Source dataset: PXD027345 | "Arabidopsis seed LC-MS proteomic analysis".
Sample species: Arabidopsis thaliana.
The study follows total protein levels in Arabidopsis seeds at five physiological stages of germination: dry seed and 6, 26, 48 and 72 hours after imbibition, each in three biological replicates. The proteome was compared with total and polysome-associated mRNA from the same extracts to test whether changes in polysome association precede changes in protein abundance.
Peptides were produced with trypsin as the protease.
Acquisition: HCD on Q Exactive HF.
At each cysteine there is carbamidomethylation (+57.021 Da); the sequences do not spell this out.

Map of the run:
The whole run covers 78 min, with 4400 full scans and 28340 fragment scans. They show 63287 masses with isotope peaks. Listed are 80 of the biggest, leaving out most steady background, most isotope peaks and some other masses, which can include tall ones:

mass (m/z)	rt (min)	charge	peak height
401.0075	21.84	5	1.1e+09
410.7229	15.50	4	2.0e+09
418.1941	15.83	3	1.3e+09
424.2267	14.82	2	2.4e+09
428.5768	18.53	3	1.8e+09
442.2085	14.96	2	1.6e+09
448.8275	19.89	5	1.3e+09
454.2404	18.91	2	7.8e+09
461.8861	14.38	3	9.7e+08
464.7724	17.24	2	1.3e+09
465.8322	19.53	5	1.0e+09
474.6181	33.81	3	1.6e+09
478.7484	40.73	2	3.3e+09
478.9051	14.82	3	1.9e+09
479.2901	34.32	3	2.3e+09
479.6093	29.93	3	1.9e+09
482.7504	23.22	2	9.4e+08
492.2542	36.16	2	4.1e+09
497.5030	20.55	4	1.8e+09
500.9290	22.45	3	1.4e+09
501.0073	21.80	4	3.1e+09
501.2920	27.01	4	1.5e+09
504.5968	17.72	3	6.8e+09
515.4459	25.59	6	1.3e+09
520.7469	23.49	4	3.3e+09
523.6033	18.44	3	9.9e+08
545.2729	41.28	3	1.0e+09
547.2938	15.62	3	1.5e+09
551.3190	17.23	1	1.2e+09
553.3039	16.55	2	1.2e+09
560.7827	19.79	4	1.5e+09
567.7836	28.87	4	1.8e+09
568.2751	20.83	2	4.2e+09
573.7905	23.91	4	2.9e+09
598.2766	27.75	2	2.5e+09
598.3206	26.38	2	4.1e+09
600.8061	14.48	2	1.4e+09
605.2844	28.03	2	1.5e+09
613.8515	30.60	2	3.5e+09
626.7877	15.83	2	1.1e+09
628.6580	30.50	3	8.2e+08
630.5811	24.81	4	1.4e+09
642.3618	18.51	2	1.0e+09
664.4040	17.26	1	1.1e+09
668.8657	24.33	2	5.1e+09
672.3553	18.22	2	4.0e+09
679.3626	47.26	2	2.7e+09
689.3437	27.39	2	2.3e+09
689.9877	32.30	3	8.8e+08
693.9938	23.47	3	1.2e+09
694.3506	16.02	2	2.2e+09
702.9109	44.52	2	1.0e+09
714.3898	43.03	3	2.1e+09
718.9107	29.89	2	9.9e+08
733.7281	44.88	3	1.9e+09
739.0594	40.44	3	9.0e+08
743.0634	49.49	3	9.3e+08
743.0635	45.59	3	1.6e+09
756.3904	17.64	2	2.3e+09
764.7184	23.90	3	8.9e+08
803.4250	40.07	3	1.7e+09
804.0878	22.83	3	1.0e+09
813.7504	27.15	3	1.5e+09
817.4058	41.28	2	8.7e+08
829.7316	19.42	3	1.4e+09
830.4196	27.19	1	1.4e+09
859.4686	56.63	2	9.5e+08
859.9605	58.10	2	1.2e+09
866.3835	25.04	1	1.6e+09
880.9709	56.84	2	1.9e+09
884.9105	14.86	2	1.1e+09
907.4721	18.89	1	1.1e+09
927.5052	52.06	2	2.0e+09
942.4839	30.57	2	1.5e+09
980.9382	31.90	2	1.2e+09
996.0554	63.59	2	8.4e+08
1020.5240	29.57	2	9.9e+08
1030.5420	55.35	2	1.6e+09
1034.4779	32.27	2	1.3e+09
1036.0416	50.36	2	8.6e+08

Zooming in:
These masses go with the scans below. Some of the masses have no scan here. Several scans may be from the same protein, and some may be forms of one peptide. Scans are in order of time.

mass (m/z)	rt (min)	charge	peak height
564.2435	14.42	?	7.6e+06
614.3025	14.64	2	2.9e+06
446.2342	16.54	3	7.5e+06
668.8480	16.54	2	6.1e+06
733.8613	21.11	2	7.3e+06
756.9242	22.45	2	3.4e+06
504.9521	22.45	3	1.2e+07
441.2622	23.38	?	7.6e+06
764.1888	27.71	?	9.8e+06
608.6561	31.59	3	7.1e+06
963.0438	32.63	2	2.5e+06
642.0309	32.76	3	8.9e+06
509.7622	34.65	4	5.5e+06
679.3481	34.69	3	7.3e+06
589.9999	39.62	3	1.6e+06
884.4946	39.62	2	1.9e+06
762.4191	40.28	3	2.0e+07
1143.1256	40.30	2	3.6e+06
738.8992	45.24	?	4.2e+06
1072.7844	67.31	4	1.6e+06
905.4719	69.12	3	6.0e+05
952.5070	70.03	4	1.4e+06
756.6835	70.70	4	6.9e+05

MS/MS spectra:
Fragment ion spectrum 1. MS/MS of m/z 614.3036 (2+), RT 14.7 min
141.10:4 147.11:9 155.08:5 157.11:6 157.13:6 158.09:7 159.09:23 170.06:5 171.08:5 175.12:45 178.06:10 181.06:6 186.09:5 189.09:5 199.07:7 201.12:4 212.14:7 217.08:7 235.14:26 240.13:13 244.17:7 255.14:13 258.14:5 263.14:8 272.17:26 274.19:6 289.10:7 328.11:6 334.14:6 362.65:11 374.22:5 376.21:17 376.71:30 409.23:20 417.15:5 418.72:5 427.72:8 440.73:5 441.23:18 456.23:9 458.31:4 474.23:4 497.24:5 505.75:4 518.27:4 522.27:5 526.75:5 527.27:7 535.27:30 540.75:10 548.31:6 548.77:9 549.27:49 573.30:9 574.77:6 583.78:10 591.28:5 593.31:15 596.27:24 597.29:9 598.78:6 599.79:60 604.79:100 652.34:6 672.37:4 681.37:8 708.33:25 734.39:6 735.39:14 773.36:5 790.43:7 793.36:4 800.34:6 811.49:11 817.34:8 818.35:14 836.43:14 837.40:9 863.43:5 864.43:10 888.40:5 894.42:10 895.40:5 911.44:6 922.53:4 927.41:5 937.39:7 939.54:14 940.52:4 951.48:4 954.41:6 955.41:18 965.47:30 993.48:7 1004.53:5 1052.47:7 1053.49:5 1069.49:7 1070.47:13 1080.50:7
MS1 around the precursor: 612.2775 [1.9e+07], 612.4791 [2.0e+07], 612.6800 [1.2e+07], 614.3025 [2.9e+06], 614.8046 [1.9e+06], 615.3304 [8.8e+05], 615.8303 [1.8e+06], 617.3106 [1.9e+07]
Annotated peaks: 157.11 y1-18 | 158.09 y1-17 | 175.12 y1 | 235.14 a2 | 263.14 b2 | 418.72 y7^2+ | 474.23 y8-18^2+ | 522.27 y4 | 593.31 y5 | 708.33 y6 | 836.43 y7 | 965.47 y8 | 1053.49 b9
Putative IDs: {"YVEKDAAFER": "secure"}
From: Chaperone protein ClpB1 (CLPB1, P42730)

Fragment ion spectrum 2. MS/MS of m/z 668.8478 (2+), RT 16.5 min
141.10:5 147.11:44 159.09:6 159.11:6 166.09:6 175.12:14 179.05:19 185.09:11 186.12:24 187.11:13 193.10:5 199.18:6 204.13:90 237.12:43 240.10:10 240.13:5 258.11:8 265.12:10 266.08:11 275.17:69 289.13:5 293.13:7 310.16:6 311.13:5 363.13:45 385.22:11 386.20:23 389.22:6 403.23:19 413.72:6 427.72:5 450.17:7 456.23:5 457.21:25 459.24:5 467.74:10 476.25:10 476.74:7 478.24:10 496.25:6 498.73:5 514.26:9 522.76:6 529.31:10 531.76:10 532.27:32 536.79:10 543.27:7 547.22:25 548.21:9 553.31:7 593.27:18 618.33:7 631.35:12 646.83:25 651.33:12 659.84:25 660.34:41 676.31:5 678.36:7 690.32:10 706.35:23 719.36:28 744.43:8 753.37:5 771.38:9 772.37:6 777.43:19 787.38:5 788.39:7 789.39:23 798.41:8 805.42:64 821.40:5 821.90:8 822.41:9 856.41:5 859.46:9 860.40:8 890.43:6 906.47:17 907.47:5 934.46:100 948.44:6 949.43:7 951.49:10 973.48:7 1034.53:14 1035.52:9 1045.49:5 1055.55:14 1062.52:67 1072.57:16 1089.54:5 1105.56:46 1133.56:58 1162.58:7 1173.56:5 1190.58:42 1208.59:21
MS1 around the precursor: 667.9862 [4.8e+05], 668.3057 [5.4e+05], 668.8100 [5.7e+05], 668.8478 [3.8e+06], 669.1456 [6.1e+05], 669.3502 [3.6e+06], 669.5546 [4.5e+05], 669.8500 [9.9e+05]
Annotated peaks: 147.11 y1 | 186.12 y2-18 | 187.11 y2-17 | 204.13 y2 | 237.12 a2 | 240.10 EQ-18 internal | 258.11 EQ internal | 265.12 b2 | 275.17 y3 | 385.22 y4-18 | 386.20 y4-17 | 403.23 y4 | 467.74 b8^2+ | 478.24 b4 | 514.26 y5-18 | 522.76 b9-18^2+ | 531.76 b9^2+ | 532.27 y5 | 536.79 y10^2+ | 593.27 b5 | 618.33 y11^2+ | 631.35 y6 | 659.84 p-18^2+ | 660.34 p-17^2+ | 706.35 b6 | 744.43 y7 | 777.43 a7 | 788.39 b7-17 | 805.42 b7 | 859.46 y8 | 934.46 b8 | 1034.53 a9 | 1045.49 b9-17 | 1055.55 y10-17 | 1062.52 b9 | 1072.57 y10 | 1105.56 a10 | 1133.56 b10 | 1162.58 a11 | 1173.56 b11-17 | 1190.58 b11
Putative IDs: {"TYGRDLVEQAGK": "secure"}
From: Chaperone protein ClpB1 (CLPB1, P42730)

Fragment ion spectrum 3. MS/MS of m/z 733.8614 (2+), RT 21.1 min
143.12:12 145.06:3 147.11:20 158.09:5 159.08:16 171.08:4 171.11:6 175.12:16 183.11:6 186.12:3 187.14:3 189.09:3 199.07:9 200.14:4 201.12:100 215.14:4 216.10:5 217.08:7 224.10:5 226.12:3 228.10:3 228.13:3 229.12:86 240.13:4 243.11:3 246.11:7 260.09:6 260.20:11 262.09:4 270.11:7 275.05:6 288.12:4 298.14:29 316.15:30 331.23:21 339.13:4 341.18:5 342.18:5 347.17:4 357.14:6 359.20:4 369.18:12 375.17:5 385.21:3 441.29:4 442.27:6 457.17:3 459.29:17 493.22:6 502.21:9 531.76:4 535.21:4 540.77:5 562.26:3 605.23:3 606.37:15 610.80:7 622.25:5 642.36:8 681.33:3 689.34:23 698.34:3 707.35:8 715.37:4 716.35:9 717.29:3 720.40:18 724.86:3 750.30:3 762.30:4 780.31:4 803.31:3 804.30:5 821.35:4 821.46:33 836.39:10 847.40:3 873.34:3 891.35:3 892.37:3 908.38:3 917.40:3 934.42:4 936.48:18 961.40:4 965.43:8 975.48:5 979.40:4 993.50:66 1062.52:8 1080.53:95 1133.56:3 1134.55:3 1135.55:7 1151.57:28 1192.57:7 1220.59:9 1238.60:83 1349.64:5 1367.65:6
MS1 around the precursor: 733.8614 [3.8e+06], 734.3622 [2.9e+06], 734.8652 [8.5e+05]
Annotated peaks: 145.06 SG internal | 147.11 y1 | 159.08 SA internal | 189.09 ES-28 internal | 199.07 ES-18 internal | 201.12 a2 | 216.10 TN internal | 217.08 ES internal | 228.10 SAS-18 internal | 229.12 b2 | 246.11 SAS internal | 260.09 SGD internal | 260.20 y2 | 270.11 ESA-18 internal | 288.12 ESA internal | 298.14 b3-18 | 316.15 b3 | 331.23 y3 | 347.17 FQA internal | 369.18 b4-18 | 441.29 y4-18 | 442.27 y4-17 | 459.29 y4 | 531.76 y10-18^2+ | 540.77 y10^2+ | 610.80 y12-18^2+ | 720.40 y6 | 724.86 p-18^2+ | 821.46 y7 | 936.48 y8 | 975.48 y9-18 | 993.50 y9 | 1062.52 y10-18 | 1080.53 y10 | 1133.56 y11-18 | 1134.55 y11-17 | 1151.57 y11 | 1220.59 y12-18 | 1238.60 y12 | 1349.64 y13-18 | 1367.65 y13
Putative IDs: {"VESASGDTNFQALK": "secure"}
From: Chaperone protein ClpB1 (CLPB1, P42730)

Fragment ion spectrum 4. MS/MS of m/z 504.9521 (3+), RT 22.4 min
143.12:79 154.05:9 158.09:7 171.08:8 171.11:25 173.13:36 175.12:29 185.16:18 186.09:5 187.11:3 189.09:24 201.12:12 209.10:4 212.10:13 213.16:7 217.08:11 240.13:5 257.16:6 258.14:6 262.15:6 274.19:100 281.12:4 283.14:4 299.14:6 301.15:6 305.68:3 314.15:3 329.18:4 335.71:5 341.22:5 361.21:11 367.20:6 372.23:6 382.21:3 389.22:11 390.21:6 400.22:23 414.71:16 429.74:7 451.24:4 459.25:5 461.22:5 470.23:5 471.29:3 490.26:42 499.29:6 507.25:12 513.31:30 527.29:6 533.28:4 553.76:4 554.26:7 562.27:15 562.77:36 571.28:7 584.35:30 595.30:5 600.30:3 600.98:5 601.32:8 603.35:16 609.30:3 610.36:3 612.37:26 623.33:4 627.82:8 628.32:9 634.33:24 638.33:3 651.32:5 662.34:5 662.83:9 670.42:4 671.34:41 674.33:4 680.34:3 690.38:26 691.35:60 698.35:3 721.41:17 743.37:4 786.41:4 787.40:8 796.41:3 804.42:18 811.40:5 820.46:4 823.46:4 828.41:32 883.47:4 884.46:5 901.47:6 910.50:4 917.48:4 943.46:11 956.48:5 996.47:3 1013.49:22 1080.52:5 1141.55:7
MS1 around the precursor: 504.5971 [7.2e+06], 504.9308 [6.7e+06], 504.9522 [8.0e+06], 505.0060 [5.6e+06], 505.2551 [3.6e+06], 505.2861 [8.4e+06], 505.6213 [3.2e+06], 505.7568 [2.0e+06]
Annotated peaks: 158.09 y1-17 | 175.12 y1 | 185.16 a2 | 213.16 b2 | 274.19 y2 | 281.12 PNS-18 internal | 299.14 PNS internal | 301.15 KGD internal | 389.22 y3 | 400.22 VKGD internal | 451.24 y8^2+ | 490.26 y4 | 603.35 y5 | 612.37 b6 | 690.38 y6 | 786.41 y7-18 | 787.40 y7-17 | 804.42 y7 | 823.46 b8 | 883.47 y8-18 | 884.46 y8-17 | 901.47 y8 | 910.50 b9
Putative IDs: {"IVKGDVPNSLTDVR": "secure"}
From: Chaperone protein ClpB1 (CLPB1, P42730)
Looks chimeric with: AVSLQGQHGPFQSR, charge 3, m/z 504.60; its peaks: 171.11 b2 | 258.14 b3 | 262.15 y2 | 390.21 y3 | 499.29 b5 | 634.33 y5 | 691.35 y6 | 828.41 y7 | 956.48 y8 | 1013.49 y9 | 1141.55 y10

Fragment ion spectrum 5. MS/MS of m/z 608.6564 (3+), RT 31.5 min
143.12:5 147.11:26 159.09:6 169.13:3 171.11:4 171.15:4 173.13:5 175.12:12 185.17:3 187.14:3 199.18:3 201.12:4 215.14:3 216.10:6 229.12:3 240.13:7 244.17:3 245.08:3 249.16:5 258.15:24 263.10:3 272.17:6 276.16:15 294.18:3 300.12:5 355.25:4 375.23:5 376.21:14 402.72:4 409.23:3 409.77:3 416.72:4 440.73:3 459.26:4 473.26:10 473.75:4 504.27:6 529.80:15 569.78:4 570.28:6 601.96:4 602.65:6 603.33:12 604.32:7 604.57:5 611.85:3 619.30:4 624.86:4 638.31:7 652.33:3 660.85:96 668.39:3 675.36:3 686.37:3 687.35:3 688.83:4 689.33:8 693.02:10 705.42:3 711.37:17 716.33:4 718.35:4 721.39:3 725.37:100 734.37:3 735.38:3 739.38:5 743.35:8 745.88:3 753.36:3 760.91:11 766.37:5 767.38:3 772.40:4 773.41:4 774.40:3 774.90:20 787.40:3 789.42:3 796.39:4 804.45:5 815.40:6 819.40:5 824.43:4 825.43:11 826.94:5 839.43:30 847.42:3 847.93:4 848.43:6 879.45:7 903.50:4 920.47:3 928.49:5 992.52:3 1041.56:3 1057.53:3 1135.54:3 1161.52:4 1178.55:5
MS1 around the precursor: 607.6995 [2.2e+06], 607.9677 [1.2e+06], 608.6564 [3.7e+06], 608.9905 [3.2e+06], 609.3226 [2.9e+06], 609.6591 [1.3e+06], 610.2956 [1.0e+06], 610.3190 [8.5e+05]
Annotated peaks: 147.11 y1 | 201.12 EV-28 internal | 229.12 EV internal | 245.08 DE internal | 258.15 y2-18 | 263.10 FD internal | 276.16 y2 | 375.23 y3 | 416.72 b6^2+ | 473.26 b7^2+ | 504.27 y4 | 529.80 b8^2+ | 602.65 p-18^3+ | 603.33 b9^2+ | 619.30 y5 | 652.33 b10-17^2+ | 660.85 b10^2+ | 716.33 b5-17 | 725.37 b11^2+ | 766.37 y6 | 774.90 b12^2+ | 815.40 b6-17 | 825.43 y13-18^2+ | 839.43 b13^2+ | 879.45 y7 | 928.49 b7-17 | 992.52 y8
Putative IDs: {"RRPYCVILFDEVEK": "secure"}
From: Chaperone protein ClpB1 (CLPB1, P42730)

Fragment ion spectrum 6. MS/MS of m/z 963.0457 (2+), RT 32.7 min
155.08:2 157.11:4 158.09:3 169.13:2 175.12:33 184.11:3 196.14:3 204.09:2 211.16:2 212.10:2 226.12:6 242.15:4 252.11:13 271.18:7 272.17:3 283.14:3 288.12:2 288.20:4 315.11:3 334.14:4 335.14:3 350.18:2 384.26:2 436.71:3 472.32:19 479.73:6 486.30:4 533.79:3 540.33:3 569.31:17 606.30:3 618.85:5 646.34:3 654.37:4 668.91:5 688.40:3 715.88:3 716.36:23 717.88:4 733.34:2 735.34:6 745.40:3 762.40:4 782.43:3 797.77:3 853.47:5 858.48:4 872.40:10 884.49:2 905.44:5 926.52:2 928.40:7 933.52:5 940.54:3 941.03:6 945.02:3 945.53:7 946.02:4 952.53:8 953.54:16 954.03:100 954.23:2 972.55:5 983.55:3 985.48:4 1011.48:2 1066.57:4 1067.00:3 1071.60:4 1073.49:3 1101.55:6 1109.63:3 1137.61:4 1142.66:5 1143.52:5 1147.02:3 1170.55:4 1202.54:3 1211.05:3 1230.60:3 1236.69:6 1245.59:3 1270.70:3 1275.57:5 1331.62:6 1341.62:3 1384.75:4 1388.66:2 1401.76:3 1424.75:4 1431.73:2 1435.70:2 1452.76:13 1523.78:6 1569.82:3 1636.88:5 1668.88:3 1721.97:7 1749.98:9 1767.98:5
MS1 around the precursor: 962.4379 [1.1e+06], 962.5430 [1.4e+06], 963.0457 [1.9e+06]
Annotated peaks: 157.11 y1-18 | 158.09 y1-17 | 175.12 y1 | 271.18 y2-17 | 288.12 SEA internal | 288.20 y2 | 384.26 y3-17 | 472.32 y4 | 533.79 b10^2+ | 540.33 b5 | 569.31 b11^2+ | 618.85 b12^2+ | 654.37 b6 | 688.40 y6 | 717.88 b14-18^2+ | 762.40 b15^2+ | 782.43 b7 | 853.47 b8 | 884.49 y17^2+ | 952.53 b9 | 953.54 p-18^2+ | 954.03 p-17^2+ | 972.55 y9 | 1066.57 b10 | 1071.60 y10 | 1137.61 b11 | 1142.66 y11 | 1236.69 b12 | 1270.70 y12 | 1384.75 y13 | 1435.70 b14-17 | 1452.76 b14 | 1523.78 b15 | 1569.82 y15 | 1636.88 b16 | 1668.88 y16 | 1721.97 a17 | 1749.98 b17 | 1767.98 y17
Putative IDs: {"RVVGQNQAVNAVSEAILR as its M+1 isotope": "secure"}
From: Chaperone protein ClpB1 (CLPB1, P42730)

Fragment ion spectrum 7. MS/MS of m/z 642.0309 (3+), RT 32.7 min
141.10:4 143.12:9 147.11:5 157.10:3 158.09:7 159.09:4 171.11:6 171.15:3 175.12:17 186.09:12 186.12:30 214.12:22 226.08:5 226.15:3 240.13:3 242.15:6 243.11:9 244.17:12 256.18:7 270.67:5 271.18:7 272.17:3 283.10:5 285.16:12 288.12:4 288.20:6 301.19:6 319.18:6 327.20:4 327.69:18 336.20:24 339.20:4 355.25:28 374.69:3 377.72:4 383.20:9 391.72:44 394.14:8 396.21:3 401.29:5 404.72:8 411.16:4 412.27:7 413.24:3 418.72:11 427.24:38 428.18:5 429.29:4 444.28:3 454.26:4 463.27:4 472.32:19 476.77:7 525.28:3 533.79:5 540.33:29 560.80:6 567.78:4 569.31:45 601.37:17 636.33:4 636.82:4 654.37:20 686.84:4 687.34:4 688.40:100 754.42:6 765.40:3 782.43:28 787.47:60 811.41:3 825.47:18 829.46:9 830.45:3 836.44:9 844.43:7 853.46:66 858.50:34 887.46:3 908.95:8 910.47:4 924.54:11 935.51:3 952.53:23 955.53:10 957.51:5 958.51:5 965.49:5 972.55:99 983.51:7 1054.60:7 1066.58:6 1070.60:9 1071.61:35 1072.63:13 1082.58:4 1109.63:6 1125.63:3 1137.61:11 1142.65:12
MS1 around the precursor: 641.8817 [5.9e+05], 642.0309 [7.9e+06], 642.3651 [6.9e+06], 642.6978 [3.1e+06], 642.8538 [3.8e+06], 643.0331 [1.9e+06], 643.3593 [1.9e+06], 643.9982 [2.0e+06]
Annotated peaks: 143.12 AV-28 internal | 157.10 VG internal | 158.09 y1-17 | 171.11 AV internal | 175.12 y1 | 186.09 GQ internal | 186.12 VN-28 internal | 214.12 VN internal | 243.11 QN internal | 256.18 b2 | 270.67 b5^2+ | 271.18 y2-17 | 285.16 VGQ internal | 288.12 SEA internal | 288.20 y2 | 301.19 y5^2+ | 319.18 b6-17^2+ | 327.69 b6^2+ | 355.25 b3 | 383.20 b7-17^2+ | 391.72 b7^2+ | 401.29 y3 | 412.27 b4 | 418.72 b8-17^2+ | 427.24 b8^2+ | 472.32 y4 | 476.77 b9^2+ | 525.28 b10-17^2+ | 533.79 b10^2+ | 540.33 b5 | 560.80 b11-17^2+ | 569.31 b11^2+ | 601.37 y5 | 654.37 b6 | 688.40 y6 | 765.40 b7-17 | 782.43 b7 | 787.47 y7 | 825.47 a8 | 836.44 b8-17 | 853.46 b8 | 858.50 y8 | 924.54 a9 | 935.51 b9-17 | 952.53 b9 | 955.53 y9-17 | 972.55 y9 | 1054.60 y10-17 | 1066.58 b10 | 1071.61 y10 | 1125.63 y11-17 | 1137.61 b11 | 1142.65 y11
Putative IDs: {"RVVGQNQAVNAVSEAILR": "secure"}
From: Chaperone protein ClpB1 (CLPB1, P42730)

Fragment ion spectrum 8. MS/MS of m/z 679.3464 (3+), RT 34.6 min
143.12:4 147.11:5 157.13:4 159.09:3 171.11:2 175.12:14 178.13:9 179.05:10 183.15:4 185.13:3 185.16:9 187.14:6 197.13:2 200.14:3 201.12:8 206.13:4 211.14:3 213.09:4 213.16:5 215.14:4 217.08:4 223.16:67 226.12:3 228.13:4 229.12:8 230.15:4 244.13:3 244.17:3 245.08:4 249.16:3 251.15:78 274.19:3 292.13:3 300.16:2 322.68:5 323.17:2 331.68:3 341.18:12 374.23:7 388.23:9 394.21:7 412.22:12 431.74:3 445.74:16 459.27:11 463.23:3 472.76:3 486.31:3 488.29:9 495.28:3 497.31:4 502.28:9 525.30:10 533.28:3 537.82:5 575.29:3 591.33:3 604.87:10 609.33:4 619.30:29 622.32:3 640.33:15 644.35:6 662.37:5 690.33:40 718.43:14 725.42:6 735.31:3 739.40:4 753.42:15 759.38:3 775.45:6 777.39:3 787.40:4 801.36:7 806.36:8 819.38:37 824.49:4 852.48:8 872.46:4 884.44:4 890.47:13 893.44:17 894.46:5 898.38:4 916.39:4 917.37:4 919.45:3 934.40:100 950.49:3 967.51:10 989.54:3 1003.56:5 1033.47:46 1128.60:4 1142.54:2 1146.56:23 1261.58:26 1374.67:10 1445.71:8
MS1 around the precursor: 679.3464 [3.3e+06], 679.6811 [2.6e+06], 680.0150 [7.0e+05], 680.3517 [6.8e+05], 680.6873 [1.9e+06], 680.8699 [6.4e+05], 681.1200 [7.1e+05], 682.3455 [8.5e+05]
Annotated peaks: 157.13 AI-28 internal | 175.12 y1 | 183.15 LP-28 internal | 185.13 AI internal | 185.16 LV-28 internal | 200.14 KA internal | 201.12 ID-28 internal | 211.14 LP internal | 213.09 PD internal | 213.16 LV internal | 217.08 DE-28 internal | 223.16 a2 | 229.12 ID internal | 244.13 DK internal | 245.08 DE internal | 251.15 b2 | 274.19 y2 | 300.16 AID internal | 322.68 b6-18^2+ | 323.17 b6-17^2+ | 331.68 b6^2+ | 341.18 PDK internal | 388.23 y3 | 412.22 PDKA internal | 445.74 b8^2+ | 459.27 y4 | 463.23 b4 | 502.28 b9^2+ | 525.30 PDKAI internal | 591.33 b5 | 609.33 b11^2+ | 619.30 y5 | 640.33 PDKAID internal | 644.35 b6-18 | 662.37 b6 | 690.33 y6 | 775.45 b7 | 787.40 y14^2+ | 801.36 y7-18 | 819.38 y7 | 872.46 b8-18 | 884.44 y16-18^2+ | 890.47 b8 | 893.44 y16^2+ | 916.39 y8-18 | 917.37 y8-17 | 934.40 y8 | 1003.56 b9 | 1033.47 y9 | 1146.56 y10 | 1261.58 y11 | 1374.67 y12 | 1445.71 y13
Putative IDs: {"HLPDKAIDLVDEACANVR": "secure"}
From: Chaperone protein ClpB1 (CLPB1, P42730)

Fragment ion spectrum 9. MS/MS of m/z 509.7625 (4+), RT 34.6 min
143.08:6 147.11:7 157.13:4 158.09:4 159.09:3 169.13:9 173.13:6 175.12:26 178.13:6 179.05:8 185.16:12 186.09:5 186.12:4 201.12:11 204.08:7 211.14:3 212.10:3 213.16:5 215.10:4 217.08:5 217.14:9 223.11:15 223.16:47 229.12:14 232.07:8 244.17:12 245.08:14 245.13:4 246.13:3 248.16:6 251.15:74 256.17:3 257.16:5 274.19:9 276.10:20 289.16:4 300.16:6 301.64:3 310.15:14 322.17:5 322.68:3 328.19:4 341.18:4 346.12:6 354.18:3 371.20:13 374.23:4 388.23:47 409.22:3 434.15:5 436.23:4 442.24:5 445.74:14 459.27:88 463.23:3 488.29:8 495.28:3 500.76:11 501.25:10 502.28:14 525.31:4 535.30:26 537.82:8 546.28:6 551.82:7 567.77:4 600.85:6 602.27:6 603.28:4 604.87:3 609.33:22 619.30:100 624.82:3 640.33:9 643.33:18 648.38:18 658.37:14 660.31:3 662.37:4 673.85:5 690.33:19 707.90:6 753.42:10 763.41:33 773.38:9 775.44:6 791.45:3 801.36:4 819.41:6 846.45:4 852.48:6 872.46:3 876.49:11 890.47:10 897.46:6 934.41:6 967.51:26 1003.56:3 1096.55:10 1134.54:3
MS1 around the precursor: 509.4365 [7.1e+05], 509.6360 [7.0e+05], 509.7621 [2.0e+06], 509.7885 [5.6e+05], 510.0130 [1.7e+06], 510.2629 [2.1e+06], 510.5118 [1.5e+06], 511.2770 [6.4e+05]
Same neutral mass as scan 8, in a different charge state and at about the same time. Shared peaks include that scan's b11^2+, y1, y2, y3, y4, y5, y6 and y8.
Annotated peaks: 158.09 y1-17 | 175.12 y1 | 185.16 LV-28 internal | 186.09 AN internal | 201.12 ID-28 internal | 204.08 AC-28 internal | 211.14 LP internal | 213.16 LV internal | 215.10 VD internal | 217.08 DE-28 internal | 223.16 a2 | 229.12 ID internal | 232.07 AC internal | 245.08 DE internal | 251.15 b2 | 257.16 y2-17 | 274.19 y2 | 300.16 AID internal | 301.64 y5-17^2+ | 310.15 y5^2+ | 322.68 b6-18^2+ | 328.19 DLV internal | 341.18 PDK internal | 346.12 CAN internal | 371.20 y3-17 | 388.23 y3 | 442.24 y4-17 | 445.74 b8^2+ | 459.27 y4 | 463.23 b4 | 502.28 b9^2+ | 551.82 b10^2+ | 602.27 y5-17 | 609.33 b11^2+ | 619.30 y5 | 640.33 PDKAID internal | 673.85 b12^2+ | 690.33 y6 | 801.36 y7-18 | 872.46 b8-18 | 890.47 b8 | 934.41 y8 | 1003.56 b9
Putative IDs: {"HLPDKAIDLVDEACANVR": "secure"}
From: Chaperone protein ClpB1 (CLPB1, P42730)

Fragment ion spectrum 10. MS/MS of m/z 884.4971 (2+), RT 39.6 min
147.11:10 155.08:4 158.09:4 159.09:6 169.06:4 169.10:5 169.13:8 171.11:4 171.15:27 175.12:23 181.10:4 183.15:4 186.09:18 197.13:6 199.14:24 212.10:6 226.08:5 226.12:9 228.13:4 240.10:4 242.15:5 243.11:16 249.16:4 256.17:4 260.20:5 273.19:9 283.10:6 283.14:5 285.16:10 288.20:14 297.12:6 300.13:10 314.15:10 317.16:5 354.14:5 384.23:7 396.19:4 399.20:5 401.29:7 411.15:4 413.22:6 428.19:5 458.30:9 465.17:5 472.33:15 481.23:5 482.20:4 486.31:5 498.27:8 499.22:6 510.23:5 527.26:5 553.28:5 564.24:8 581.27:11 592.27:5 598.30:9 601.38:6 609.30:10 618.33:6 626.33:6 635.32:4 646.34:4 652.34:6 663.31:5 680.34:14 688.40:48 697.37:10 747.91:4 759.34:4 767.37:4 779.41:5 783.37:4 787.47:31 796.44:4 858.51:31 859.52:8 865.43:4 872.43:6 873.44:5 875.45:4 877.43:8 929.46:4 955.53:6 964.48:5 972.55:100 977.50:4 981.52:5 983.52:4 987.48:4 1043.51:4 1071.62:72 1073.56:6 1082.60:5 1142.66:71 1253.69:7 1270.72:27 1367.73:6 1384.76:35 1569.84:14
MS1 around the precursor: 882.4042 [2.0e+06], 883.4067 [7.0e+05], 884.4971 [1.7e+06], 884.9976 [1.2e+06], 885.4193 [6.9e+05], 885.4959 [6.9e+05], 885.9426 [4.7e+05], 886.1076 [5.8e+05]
Relative to scan 7, the neutral mass is about 156.09 Da lighter. Shared peaks include that scan's y3, y4, y6, y7, y8, y9, y10 and y11. Moved by the same mass: that scan's b5 to 384.23 (b4 here), b6 to 498.27 (b5 here), b7 to 626.33 (b6 here), b8 to 697.37 (b7 here), b11 to 981.52 (b10 here).
Annotated peaks: 158.09 y1-17 | 171.11 AV internal | 171.15 a2 | 175.12 y1 | 186.09 GQ internal | 199.14 b2 | 243.11 QN internal | 256.17 b3 | 285.16 VGQ internal | 288.20 y2 | 300.13 GQN internal | 314.15 NQA internal | 384.23 b4 | 399.20 VGQN internal | 401.29 y3 | 413.22 NQAV internal | 428.19 GQNQ internal | 472.33 y4 | 498.27 b5 | 609.30 b6-17 | 626.33 b6 | 680.34 b7-17 | 688.40 y6 | 697.37 b7 | 747.91 y14-18^2+ | 779.41 b8-17 | 787.47 y7 | 858.51 y8 | 955.53 y9-17 | 964.48 b10-17 | 972.55 y9 | 981.52 b10 | 1071.62 y10 | 1142.66 y11 | 1253.69 y12-17 | 1270.72 y12 | 1367.73 y13-17 | 1384.76 y13 | 1569.84 y15
Putative IDs: {"VVGQNQAVNAVSEAILR": "probable"}
From: Chaperone protein ClpB1 (CLPB1, P42730)

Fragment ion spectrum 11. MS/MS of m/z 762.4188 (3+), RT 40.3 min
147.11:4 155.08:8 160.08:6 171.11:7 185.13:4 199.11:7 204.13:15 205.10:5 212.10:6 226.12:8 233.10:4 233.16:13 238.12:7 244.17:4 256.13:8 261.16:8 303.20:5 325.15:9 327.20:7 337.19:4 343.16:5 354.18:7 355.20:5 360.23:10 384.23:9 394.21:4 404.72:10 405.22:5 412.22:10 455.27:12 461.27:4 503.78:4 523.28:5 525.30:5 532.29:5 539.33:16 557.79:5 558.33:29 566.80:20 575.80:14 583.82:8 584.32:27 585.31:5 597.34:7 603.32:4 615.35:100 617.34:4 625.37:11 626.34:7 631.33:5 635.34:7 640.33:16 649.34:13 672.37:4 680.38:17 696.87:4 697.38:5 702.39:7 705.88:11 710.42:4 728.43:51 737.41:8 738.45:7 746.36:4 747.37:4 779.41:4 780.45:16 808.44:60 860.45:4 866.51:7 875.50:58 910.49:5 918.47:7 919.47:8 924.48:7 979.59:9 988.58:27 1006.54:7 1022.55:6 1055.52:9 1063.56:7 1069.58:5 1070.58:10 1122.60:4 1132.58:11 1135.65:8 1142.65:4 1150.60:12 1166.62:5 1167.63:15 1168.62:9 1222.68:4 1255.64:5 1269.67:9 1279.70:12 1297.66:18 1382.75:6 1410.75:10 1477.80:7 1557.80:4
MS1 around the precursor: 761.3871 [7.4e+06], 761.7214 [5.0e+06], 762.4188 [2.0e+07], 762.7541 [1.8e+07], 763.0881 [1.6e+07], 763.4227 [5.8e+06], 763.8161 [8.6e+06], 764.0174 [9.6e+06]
Annotated peaks: 147.11 y1 | 155.08 GP internal | 171.11 GL internal | 199.11 PT internal | 204.13 y2 | 226.12 PQ internal | 233.16 FL-28 internal | 238.12 PTG-18 internal | 256.13 PTG internal | 261.16 FL internal | 303.20 y3 | 343.16 PTGS internal | 354.18 PQQ internal | 355.20 PTGV internal | 360.23 y4 | 404.72 b8^2+ | 412.22 PTGVG internal | 455.27 b5 | 461.27 y5 | 503.78 b10^2+ | 523.28 b11-18^2+ | 532.29 b11^2+ | 558.33 y6 | 566.80 b12-18^2+ | 575.80 b12^2+ | 597.34 y7-18 | 603.32 PTGSFL internal | 615.35 y7 | 640.33 b13-18^2+ | 649.34 b13^2+ | 680.38 b7 | 696.87 b14-18^2+ | 697.38 b14-18^2+ isotope | 705.88 b14^2+ | 710.42 y8-18 | 728.43 y8 | 779.41 b15^2+ | 780.45 a8 | 808.44 b8 | 875.50 y9 | 988.58 y10 | 1006.54 b10 | 1022.55 y20^2+ | 1063.56 b11 | 1070.58 y21-17^2+ | 1122.60 a12 | 1132.58 b12-18 | 1135.65 y11 | 1150.60 b12 | 1222.68 y12 | 1269.67 a13 | 1279.70 y13 | 1297.66 b13 | 1382.75 a14 | 1410.75 b14 | 1477.80 y15 | 1557.80 b15
Putative IDs: {"AGLGRPQQPTGSFLFLGPTGVGK": "secure"}
From: Chaperone protein ClpB1 (CLPB1, P42730)

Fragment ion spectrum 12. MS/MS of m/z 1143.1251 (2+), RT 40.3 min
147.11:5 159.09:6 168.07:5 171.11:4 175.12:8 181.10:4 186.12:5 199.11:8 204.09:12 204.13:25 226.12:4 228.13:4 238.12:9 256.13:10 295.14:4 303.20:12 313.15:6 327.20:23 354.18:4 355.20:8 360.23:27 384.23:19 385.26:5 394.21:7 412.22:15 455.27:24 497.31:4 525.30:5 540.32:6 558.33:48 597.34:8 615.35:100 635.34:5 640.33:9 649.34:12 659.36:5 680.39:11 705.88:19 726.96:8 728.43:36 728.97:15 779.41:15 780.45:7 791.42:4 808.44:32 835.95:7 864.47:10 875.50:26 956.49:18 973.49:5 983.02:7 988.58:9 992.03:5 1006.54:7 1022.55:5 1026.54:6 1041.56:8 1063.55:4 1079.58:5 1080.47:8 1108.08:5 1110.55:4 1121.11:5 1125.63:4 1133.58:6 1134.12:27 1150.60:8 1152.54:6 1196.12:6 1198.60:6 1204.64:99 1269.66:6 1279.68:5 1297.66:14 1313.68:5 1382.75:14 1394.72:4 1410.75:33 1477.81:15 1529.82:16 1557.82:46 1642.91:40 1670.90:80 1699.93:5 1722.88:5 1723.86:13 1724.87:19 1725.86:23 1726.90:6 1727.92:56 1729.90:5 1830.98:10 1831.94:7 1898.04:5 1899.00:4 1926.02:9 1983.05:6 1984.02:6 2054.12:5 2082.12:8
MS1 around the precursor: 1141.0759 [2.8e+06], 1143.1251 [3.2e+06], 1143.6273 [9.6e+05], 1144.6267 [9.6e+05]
Same neutral mass as scan 11, in a different charge state and at about the same time. Shared peaks include that scan's y4, y6, y7, y8, y9, y10, y15 and y20^2+.
Annotated peaks: 147.11 y1 | 171.11 GL internal | 181.10 PT-18 internal | 186.12 y2-18 | 199.11 PT internal | 204.13 y2 | 226.12 PQ internal | 228.13 GLG internal | 238.12 PTG-18 internal | 256.13 PTG internal | 303.20 y3 | 313.15 GPTG internal | 354.18 PQQ internal | 355.20 PTGV internal | 360.23 y4 | 412.22 PTGVG internal | 455.27 b5 | 540.32 y6-18 | 558.33 y6 | 597.34 y7-18 | 615.35 y7 | 640.33 b13-18^2+ | 649.34 b13^2+ | 680.39 b7 | 705.88 b14^2+ | 728.43 y8 | 779.41 b15^2+ | 780.45 a8 | 791.42 b8-17 | 808.44 b8 | 835.95 b16^2+ | 864.47 b17^2+ | 875.50 y9 | 983.02 b20-18^2+ | 988.58 y10 | 992.03 b20^2+ | 1006.54 b10 | 1022.55 y20^2+ | 1041.56 b21^2+ | 1133.58 b12-17 | 1134.12 p-18^2+ | 1150.60 b12 | 1297.66 b13 | 1382.75 a14 | 1410.75 b14 | 1477.81 y15 | 1529.82 a15 | 1557.82 b15 | 1642.91 a16 | 1670.90 b16 | 1699.93 a17 | 1727.92 b17 | 1830.98 y18 | 1898.04 a19 | 1926.02 b19 | 1983.05 b20 | 2054.12 a21 | 2082.12 b21
Putative IDs: {"AGLGRPQQPTGSFLFLGPTGVGK": "secure"}
From: Chaperone protein ClpB1 (CLPB1, P42730)

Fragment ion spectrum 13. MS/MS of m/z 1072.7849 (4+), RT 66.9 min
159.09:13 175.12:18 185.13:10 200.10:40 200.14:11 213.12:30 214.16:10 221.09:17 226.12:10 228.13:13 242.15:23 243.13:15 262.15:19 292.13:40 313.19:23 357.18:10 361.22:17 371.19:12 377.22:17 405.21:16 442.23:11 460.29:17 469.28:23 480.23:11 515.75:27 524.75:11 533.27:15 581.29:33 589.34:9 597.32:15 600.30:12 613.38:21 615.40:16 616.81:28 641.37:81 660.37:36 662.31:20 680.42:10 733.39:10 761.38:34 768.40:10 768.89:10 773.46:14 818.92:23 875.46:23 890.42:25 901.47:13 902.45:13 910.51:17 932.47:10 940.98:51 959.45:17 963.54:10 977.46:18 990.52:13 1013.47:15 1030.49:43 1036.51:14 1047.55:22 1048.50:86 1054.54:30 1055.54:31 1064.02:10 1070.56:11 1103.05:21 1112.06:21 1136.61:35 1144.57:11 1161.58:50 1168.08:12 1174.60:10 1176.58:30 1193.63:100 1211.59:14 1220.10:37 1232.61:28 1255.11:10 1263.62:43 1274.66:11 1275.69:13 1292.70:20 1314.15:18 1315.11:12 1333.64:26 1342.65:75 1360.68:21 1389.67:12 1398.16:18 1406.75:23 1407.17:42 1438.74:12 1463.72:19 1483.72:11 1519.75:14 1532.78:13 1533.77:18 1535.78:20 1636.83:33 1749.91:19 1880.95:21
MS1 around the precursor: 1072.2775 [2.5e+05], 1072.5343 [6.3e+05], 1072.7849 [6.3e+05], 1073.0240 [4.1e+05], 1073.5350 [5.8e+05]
Annotated peaks: 175.12 y1 | 185.13 AI internal | 200.10 AQ internal | 214.16 IQ-28 internal | 221.09 b2 | 242.15 IQ internal | 243.13 LE internal | 262.15 y2 | 292.13 b3 | 313.19 AIQ internal | 357.18 QEV internal | 361.22 y3 | 371.19 IQE internal | 377.22 a4 | 405.21 b4 | 442.23 AIQE internal | 460.29 y4 | 533.27 b5 | 597.32 y11^2+ | 660.37 y6 | 662.31 b6 | 733.39 a7 | 761.38 b7 | 768.40 y14^2+ | 773.46 y7 | 818.92 y15^2+ | 875.46 y16^2+ | 890.42 b8 | 910.51 y8 | 932.47 y17-17^2+ | 940.98 y17^2+ | 959.45 b9-18 | 977.46 b9 | 990.52 y18^2+ | 1030.49 b10-18 | 1047.55 y19^2+ | 1048.50 b10 | 1103.05 y20-18^2+ | 1112.06 y20^2+ | 1136.61 y10 | 1161.58 b11 | 1168.08 y21-17^2+ | 1176.58 y21^2+ | 1193.63 y11 | 1211.59 y22-17^2+ | 1220.10 y22^2+ | 1232.61 b12 | 1255.11 y23-17^2+ | 1263.62 y23^2+ | 1292.70 y12 | 1314.15 y24^2+ | 1333.64 y25-18^2+ | 1342.65 y25^2+ | 1360.68 b13 | 1398.16 y26-18^2+ | 1406.75 y13 | 1407.17 y26^2+ | 1463.72 y27^2+ | 1535.78 y14 | 1636.83 y15 | 1749.91 y16 | 1880.95 y17
Putative IDs: {"YGAIQEVESAIAQLEGTSSEENVMLTENVGPEHIAEVVSR as its M+2 isotope": "secure"}
From: Chaperone protein ClpB1 (CLPB1, P42730)

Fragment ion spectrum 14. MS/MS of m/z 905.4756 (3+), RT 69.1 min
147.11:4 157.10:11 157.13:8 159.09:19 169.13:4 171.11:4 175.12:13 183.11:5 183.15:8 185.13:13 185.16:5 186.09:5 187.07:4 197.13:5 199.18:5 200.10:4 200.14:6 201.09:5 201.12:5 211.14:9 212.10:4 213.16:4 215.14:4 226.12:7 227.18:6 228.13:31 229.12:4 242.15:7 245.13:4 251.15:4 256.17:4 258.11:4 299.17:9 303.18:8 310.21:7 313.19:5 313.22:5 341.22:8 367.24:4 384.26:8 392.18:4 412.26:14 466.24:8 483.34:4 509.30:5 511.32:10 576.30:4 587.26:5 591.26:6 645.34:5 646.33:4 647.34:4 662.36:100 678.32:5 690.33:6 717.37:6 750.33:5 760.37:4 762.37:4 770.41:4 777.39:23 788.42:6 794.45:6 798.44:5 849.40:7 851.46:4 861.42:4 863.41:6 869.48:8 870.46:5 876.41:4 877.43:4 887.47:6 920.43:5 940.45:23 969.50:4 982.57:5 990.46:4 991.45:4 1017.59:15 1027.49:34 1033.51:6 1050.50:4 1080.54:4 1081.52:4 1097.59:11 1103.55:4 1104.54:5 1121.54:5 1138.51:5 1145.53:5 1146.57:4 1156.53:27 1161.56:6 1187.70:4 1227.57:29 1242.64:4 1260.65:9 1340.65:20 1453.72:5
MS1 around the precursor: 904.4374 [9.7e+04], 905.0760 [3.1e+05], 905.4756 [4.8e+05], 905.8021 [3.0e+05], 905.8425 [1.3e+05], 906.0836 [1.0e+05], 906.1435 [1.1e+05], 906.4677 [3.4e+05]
Annotated peaks: 157.10 b2 | 200.14 a3 | 228.13 b3 | 313.22 a4 | 341.22 b4 | 384.26 a5 | 412.26 b5 | 511.32 b6 | 798.44 b9 | 851.46 b10-18 | 869.48 b10 | 982.57 b11 | 1097.59 b12 | 1242.64 b13-18 | 1260.65 b13
Putative IDs: {"GVALAVTDAALDYILAESYDPVSLFT": "probable"}
From: a variant or close relative of Chaperone protein ClpB1 (CLPB1, P42730)

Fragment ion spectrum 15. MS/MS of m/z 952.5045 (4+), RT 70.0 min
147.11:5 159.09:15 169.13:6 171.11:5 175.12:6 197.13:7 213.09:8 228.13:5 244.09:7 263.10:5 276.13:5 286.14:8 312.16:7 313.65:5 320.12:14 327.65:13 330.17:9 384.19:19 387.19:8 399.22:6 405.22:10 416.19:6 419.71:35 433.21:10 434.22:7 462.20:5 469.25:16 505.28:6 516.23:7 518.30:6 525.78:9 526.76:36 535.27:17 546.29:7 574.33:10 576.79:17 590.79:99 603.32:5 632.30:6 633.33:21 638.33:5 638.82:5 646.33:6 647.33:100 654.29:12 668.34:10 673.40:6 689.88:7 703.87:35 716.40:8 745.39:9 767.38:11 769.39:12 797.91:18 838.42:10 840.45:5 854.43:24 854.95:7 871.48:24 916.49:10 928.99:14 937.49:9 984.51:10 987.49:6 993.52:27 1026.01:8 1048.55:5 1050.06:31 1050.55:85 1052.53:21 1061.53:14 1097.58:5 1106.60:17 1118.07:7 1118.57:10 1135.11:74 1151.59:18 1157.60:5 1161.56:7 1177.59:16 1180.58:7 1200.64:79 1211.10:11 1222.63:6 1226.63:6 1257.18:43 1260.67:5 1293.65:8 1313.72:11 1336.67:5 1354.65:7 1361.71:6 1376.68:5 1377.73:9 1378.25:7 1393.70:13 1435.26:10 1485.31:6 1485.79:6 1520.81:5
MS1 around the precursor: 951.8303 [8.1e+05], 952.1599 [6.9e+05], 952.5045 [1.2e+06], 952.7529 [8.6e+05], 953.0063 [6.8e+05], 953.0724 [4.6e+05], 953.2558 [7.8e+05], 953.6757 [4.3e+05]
Annotated peaks: 171.11 AV internal | 175.12 y1 | 228.13 LN internal | 244.09 DQ internal | 286.14 AVD internal | 327.65 b6^2+ | 384.19 b7^2+ | 399.22 LAVD internal | 416.19 b4 | 419.71 b8^2+ | 469.25 b9^2+ | 526.76 b10^2+ | 574.33 y6 | 590.79 b11^2+ | 638.33 b12-18^2+ | 638.82 b12-17^2+ | 647.33 b12^2+ | 654.29 b6 | 673.40 y7 | 703.87 b13^2+ | 767.38 b7 | 769.39 b14^2+ | 797.91 b15^2+ | 838.42 b8 | 871.48 y16^2+ | 916.49 y9 | 928.99 y17^2+ | 937.49 b9 | 984.51 y18-18^2+ | 993.52 y18^2+ | 1050.06 y19^2+ | 1106.60 y20^2+ | 1135.11 y21^2+ | 1180.58 b11 | 1200.64 y22^2+ | 1257.18 y23^2+ | 1293.65 b12 | 1313.72 y24^2+ | 1435.26 y26^2+
Putative IDs: {"SRGDTHLAVDQLIMGLLEDSQIRDLLNEVGVATAR as its M+1 isotope": "secure"}
From: Chaperone protein ClpB1 (CLPB1, P42730)

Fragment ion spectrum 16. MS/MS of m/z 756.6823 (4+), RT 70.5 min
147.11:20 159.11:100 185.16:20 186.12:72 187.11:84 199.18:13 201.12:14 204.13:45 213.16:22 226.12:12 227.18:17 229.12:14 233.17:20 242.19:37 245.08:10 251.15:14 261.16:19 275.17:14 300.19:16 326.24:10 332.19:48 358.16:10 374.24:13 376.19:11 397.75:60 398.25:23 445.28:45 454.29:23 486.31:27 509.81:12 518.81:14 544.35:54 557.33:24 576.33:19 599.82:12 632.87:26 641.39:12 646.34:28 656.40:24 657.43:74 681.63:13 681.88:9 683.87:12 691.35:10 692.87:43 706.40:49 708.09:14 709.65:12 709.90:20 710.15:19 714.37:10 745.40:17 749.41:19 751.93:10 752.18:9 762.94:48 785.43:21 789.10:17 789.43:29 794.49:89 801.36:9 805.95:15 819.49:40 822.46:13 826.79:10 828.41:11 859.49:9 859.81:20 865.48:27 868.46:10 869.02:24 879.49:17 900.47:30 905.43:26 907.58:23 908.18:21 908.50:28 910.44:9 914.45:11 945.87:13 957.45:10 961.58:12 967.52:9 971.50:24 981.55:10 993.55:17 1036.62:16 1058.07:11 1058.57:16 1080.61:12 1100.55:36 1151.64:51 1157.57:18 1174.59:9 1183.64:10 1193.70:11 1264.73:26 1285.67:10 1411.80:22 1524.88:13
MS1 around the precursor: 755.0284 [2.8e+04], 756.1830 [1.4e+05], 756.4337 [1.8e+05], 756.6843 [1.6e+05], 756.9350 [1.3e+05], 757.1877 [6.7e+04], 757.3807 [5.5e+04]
Annotated peaks: 147.11 y1 | 159.11 a2 | 185.16 VL-28 internal | 186.12 y2-18 | 187.11 b2 | 199.18 IL-28 internal | 201.12 EV-28 internal | 204.13 y2 | 213.16 VL internal | 227.18 IL internal | 229.12 EV internal | 233.17 LF-28 internal | 242.19 LK internal | 245.08 ED internal | 251.15 IH internal | 261.16 LF internal | 275.17 y3 | 300.19 b3 | 326.24 VIL internal | 332.19 y4 | 358.16 EVE internal | 374.24 ILF internal | 376.19 FID internal | 397.75 y8^2+ | 445.28 y5 | 454.29 y9^2+ | 509.81 y10-18^2+ | 518.81 y10^2+ | 544.35 y6 | 557.33 b5 | 576.33 y11^2+ | 632.87 y12^2+ | 641.39 y18^3+ | 656.40 b6 | 657.43 y7 | 683.87 b13-18^2+ | 692.87 b13^2+ | 706.40 y13^2+ | 708.09 y20^3+ | 709.65 y26^4+ | 709.90 y26^4+ isotope | 710.15 y26^4+ 2nd isotope | 749.41 b14^2+ | 751.93 p-17^4+ | 752.18 p-17^4+ isotope | 762.94 y14^2+ | 785.43 b7 | 789.10 b21^3+ | 789.43 y22^3+ | 794.49 y8 | 805.95 b15^2+ | 819.49 y15^2+ | 822.46 y23^3+ | 826.79 b22^3+ | 859.81 b23^3+ | 865.48 y24^3+ | 869.02 y16^2+ | 879.49 b16^2+ | 900.47 b8 | 907.58 y9 | 908.18 y25^3+ | 945.87 y26^3+ | 961.58 y18^2+ | 971.50 b9 | 993.55 b18^2+ | 1036.62 y10 | 1058.07 b19^2+ | 1058.57 b19^2+ isotope | 1100.55 b10 | 1151.64 y11 | 1157.57 b11 | 1264.73 y12 | 1285.67 b12 | 1411.80 y13 | 1524.88 y14
Putative IDs: {"SVLKEVEDAEGKVILFIDEIHLVLGAGK as its M+2 isotope": "secure"}
From: Chaperone protein ClpB1 (CLPB1, P42730)

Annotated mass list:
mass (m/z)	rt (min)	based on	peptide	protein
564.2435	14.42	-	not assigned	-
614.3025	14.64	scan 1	YVEKDAAFER	CLPB1
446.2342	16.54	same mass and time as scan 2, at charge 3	TYGRDLVEQAGK	CLPB1
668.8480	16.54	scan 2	TYGRDLVEQAGK	CLPB1
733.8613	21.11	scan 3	VESASGDTNFQALK	CLPB1
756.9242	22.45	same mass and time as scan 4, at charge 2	IVKGDVPNSLTDVR	CLPB1
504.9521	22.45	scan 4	IVKGDVPNSLTDVR	CLPB1
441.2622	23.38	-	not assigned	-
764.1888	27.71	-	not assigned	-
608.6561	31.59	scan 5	RRPYCVILFDEVEK	CLPB1
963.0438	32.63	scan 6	RVVGQNQAVNAVSEAILR as its M+1 isotope	CLPB1
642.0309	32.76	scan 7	RVVGQNQAVNAVSEAILR	CLPB1
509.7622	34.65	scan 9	HLPDKAIDLVDEACANVR	CLPB1
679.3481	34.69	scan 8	HLPDKAIDLVDEACANVR	CLPB1
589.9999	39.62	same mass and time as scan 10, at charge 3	VVGQNQAVNAVSEAILR	CLPB1
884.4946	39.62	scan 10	VVGQNQAVNAVSEAILR	CLPB1
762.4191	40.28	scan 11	AGLGRPQQPTGSFLFLGPTGVGK	CLPB1
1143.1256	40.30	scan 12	AGLGRPQQPTGSFLFLGPTGVGK	CLPB1
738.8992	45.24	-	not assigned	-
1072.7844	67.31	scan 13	YGAIQEVESAIAQLEGTSSEENVMLTENVGPEHIAEVVSR as its M+2 isotope	CLPB1
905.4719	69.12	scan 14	GVALAVTDAALDYILAESYDPVSLFT	a variant or close relative of CLPB1
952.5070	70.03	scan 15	SRGDTHLAVDQLIMGLLEDSQIRDLLNEVGVATAR as its M+1 isotope	CLPB1
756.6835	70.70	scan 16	SVLKEVEDAEGKVILFIDEIHLVLGAGK as its M+2 isotope	CLPB1

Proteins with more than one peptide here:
- Scans 1, 2, 3, 4, 5, 6, 7, 8, 9, 10, 11, 12, 13, 14, 15 and 16: 13 peptides of Chaperone protein ClpB1 (CLPB1, P42730) or of its close relatives.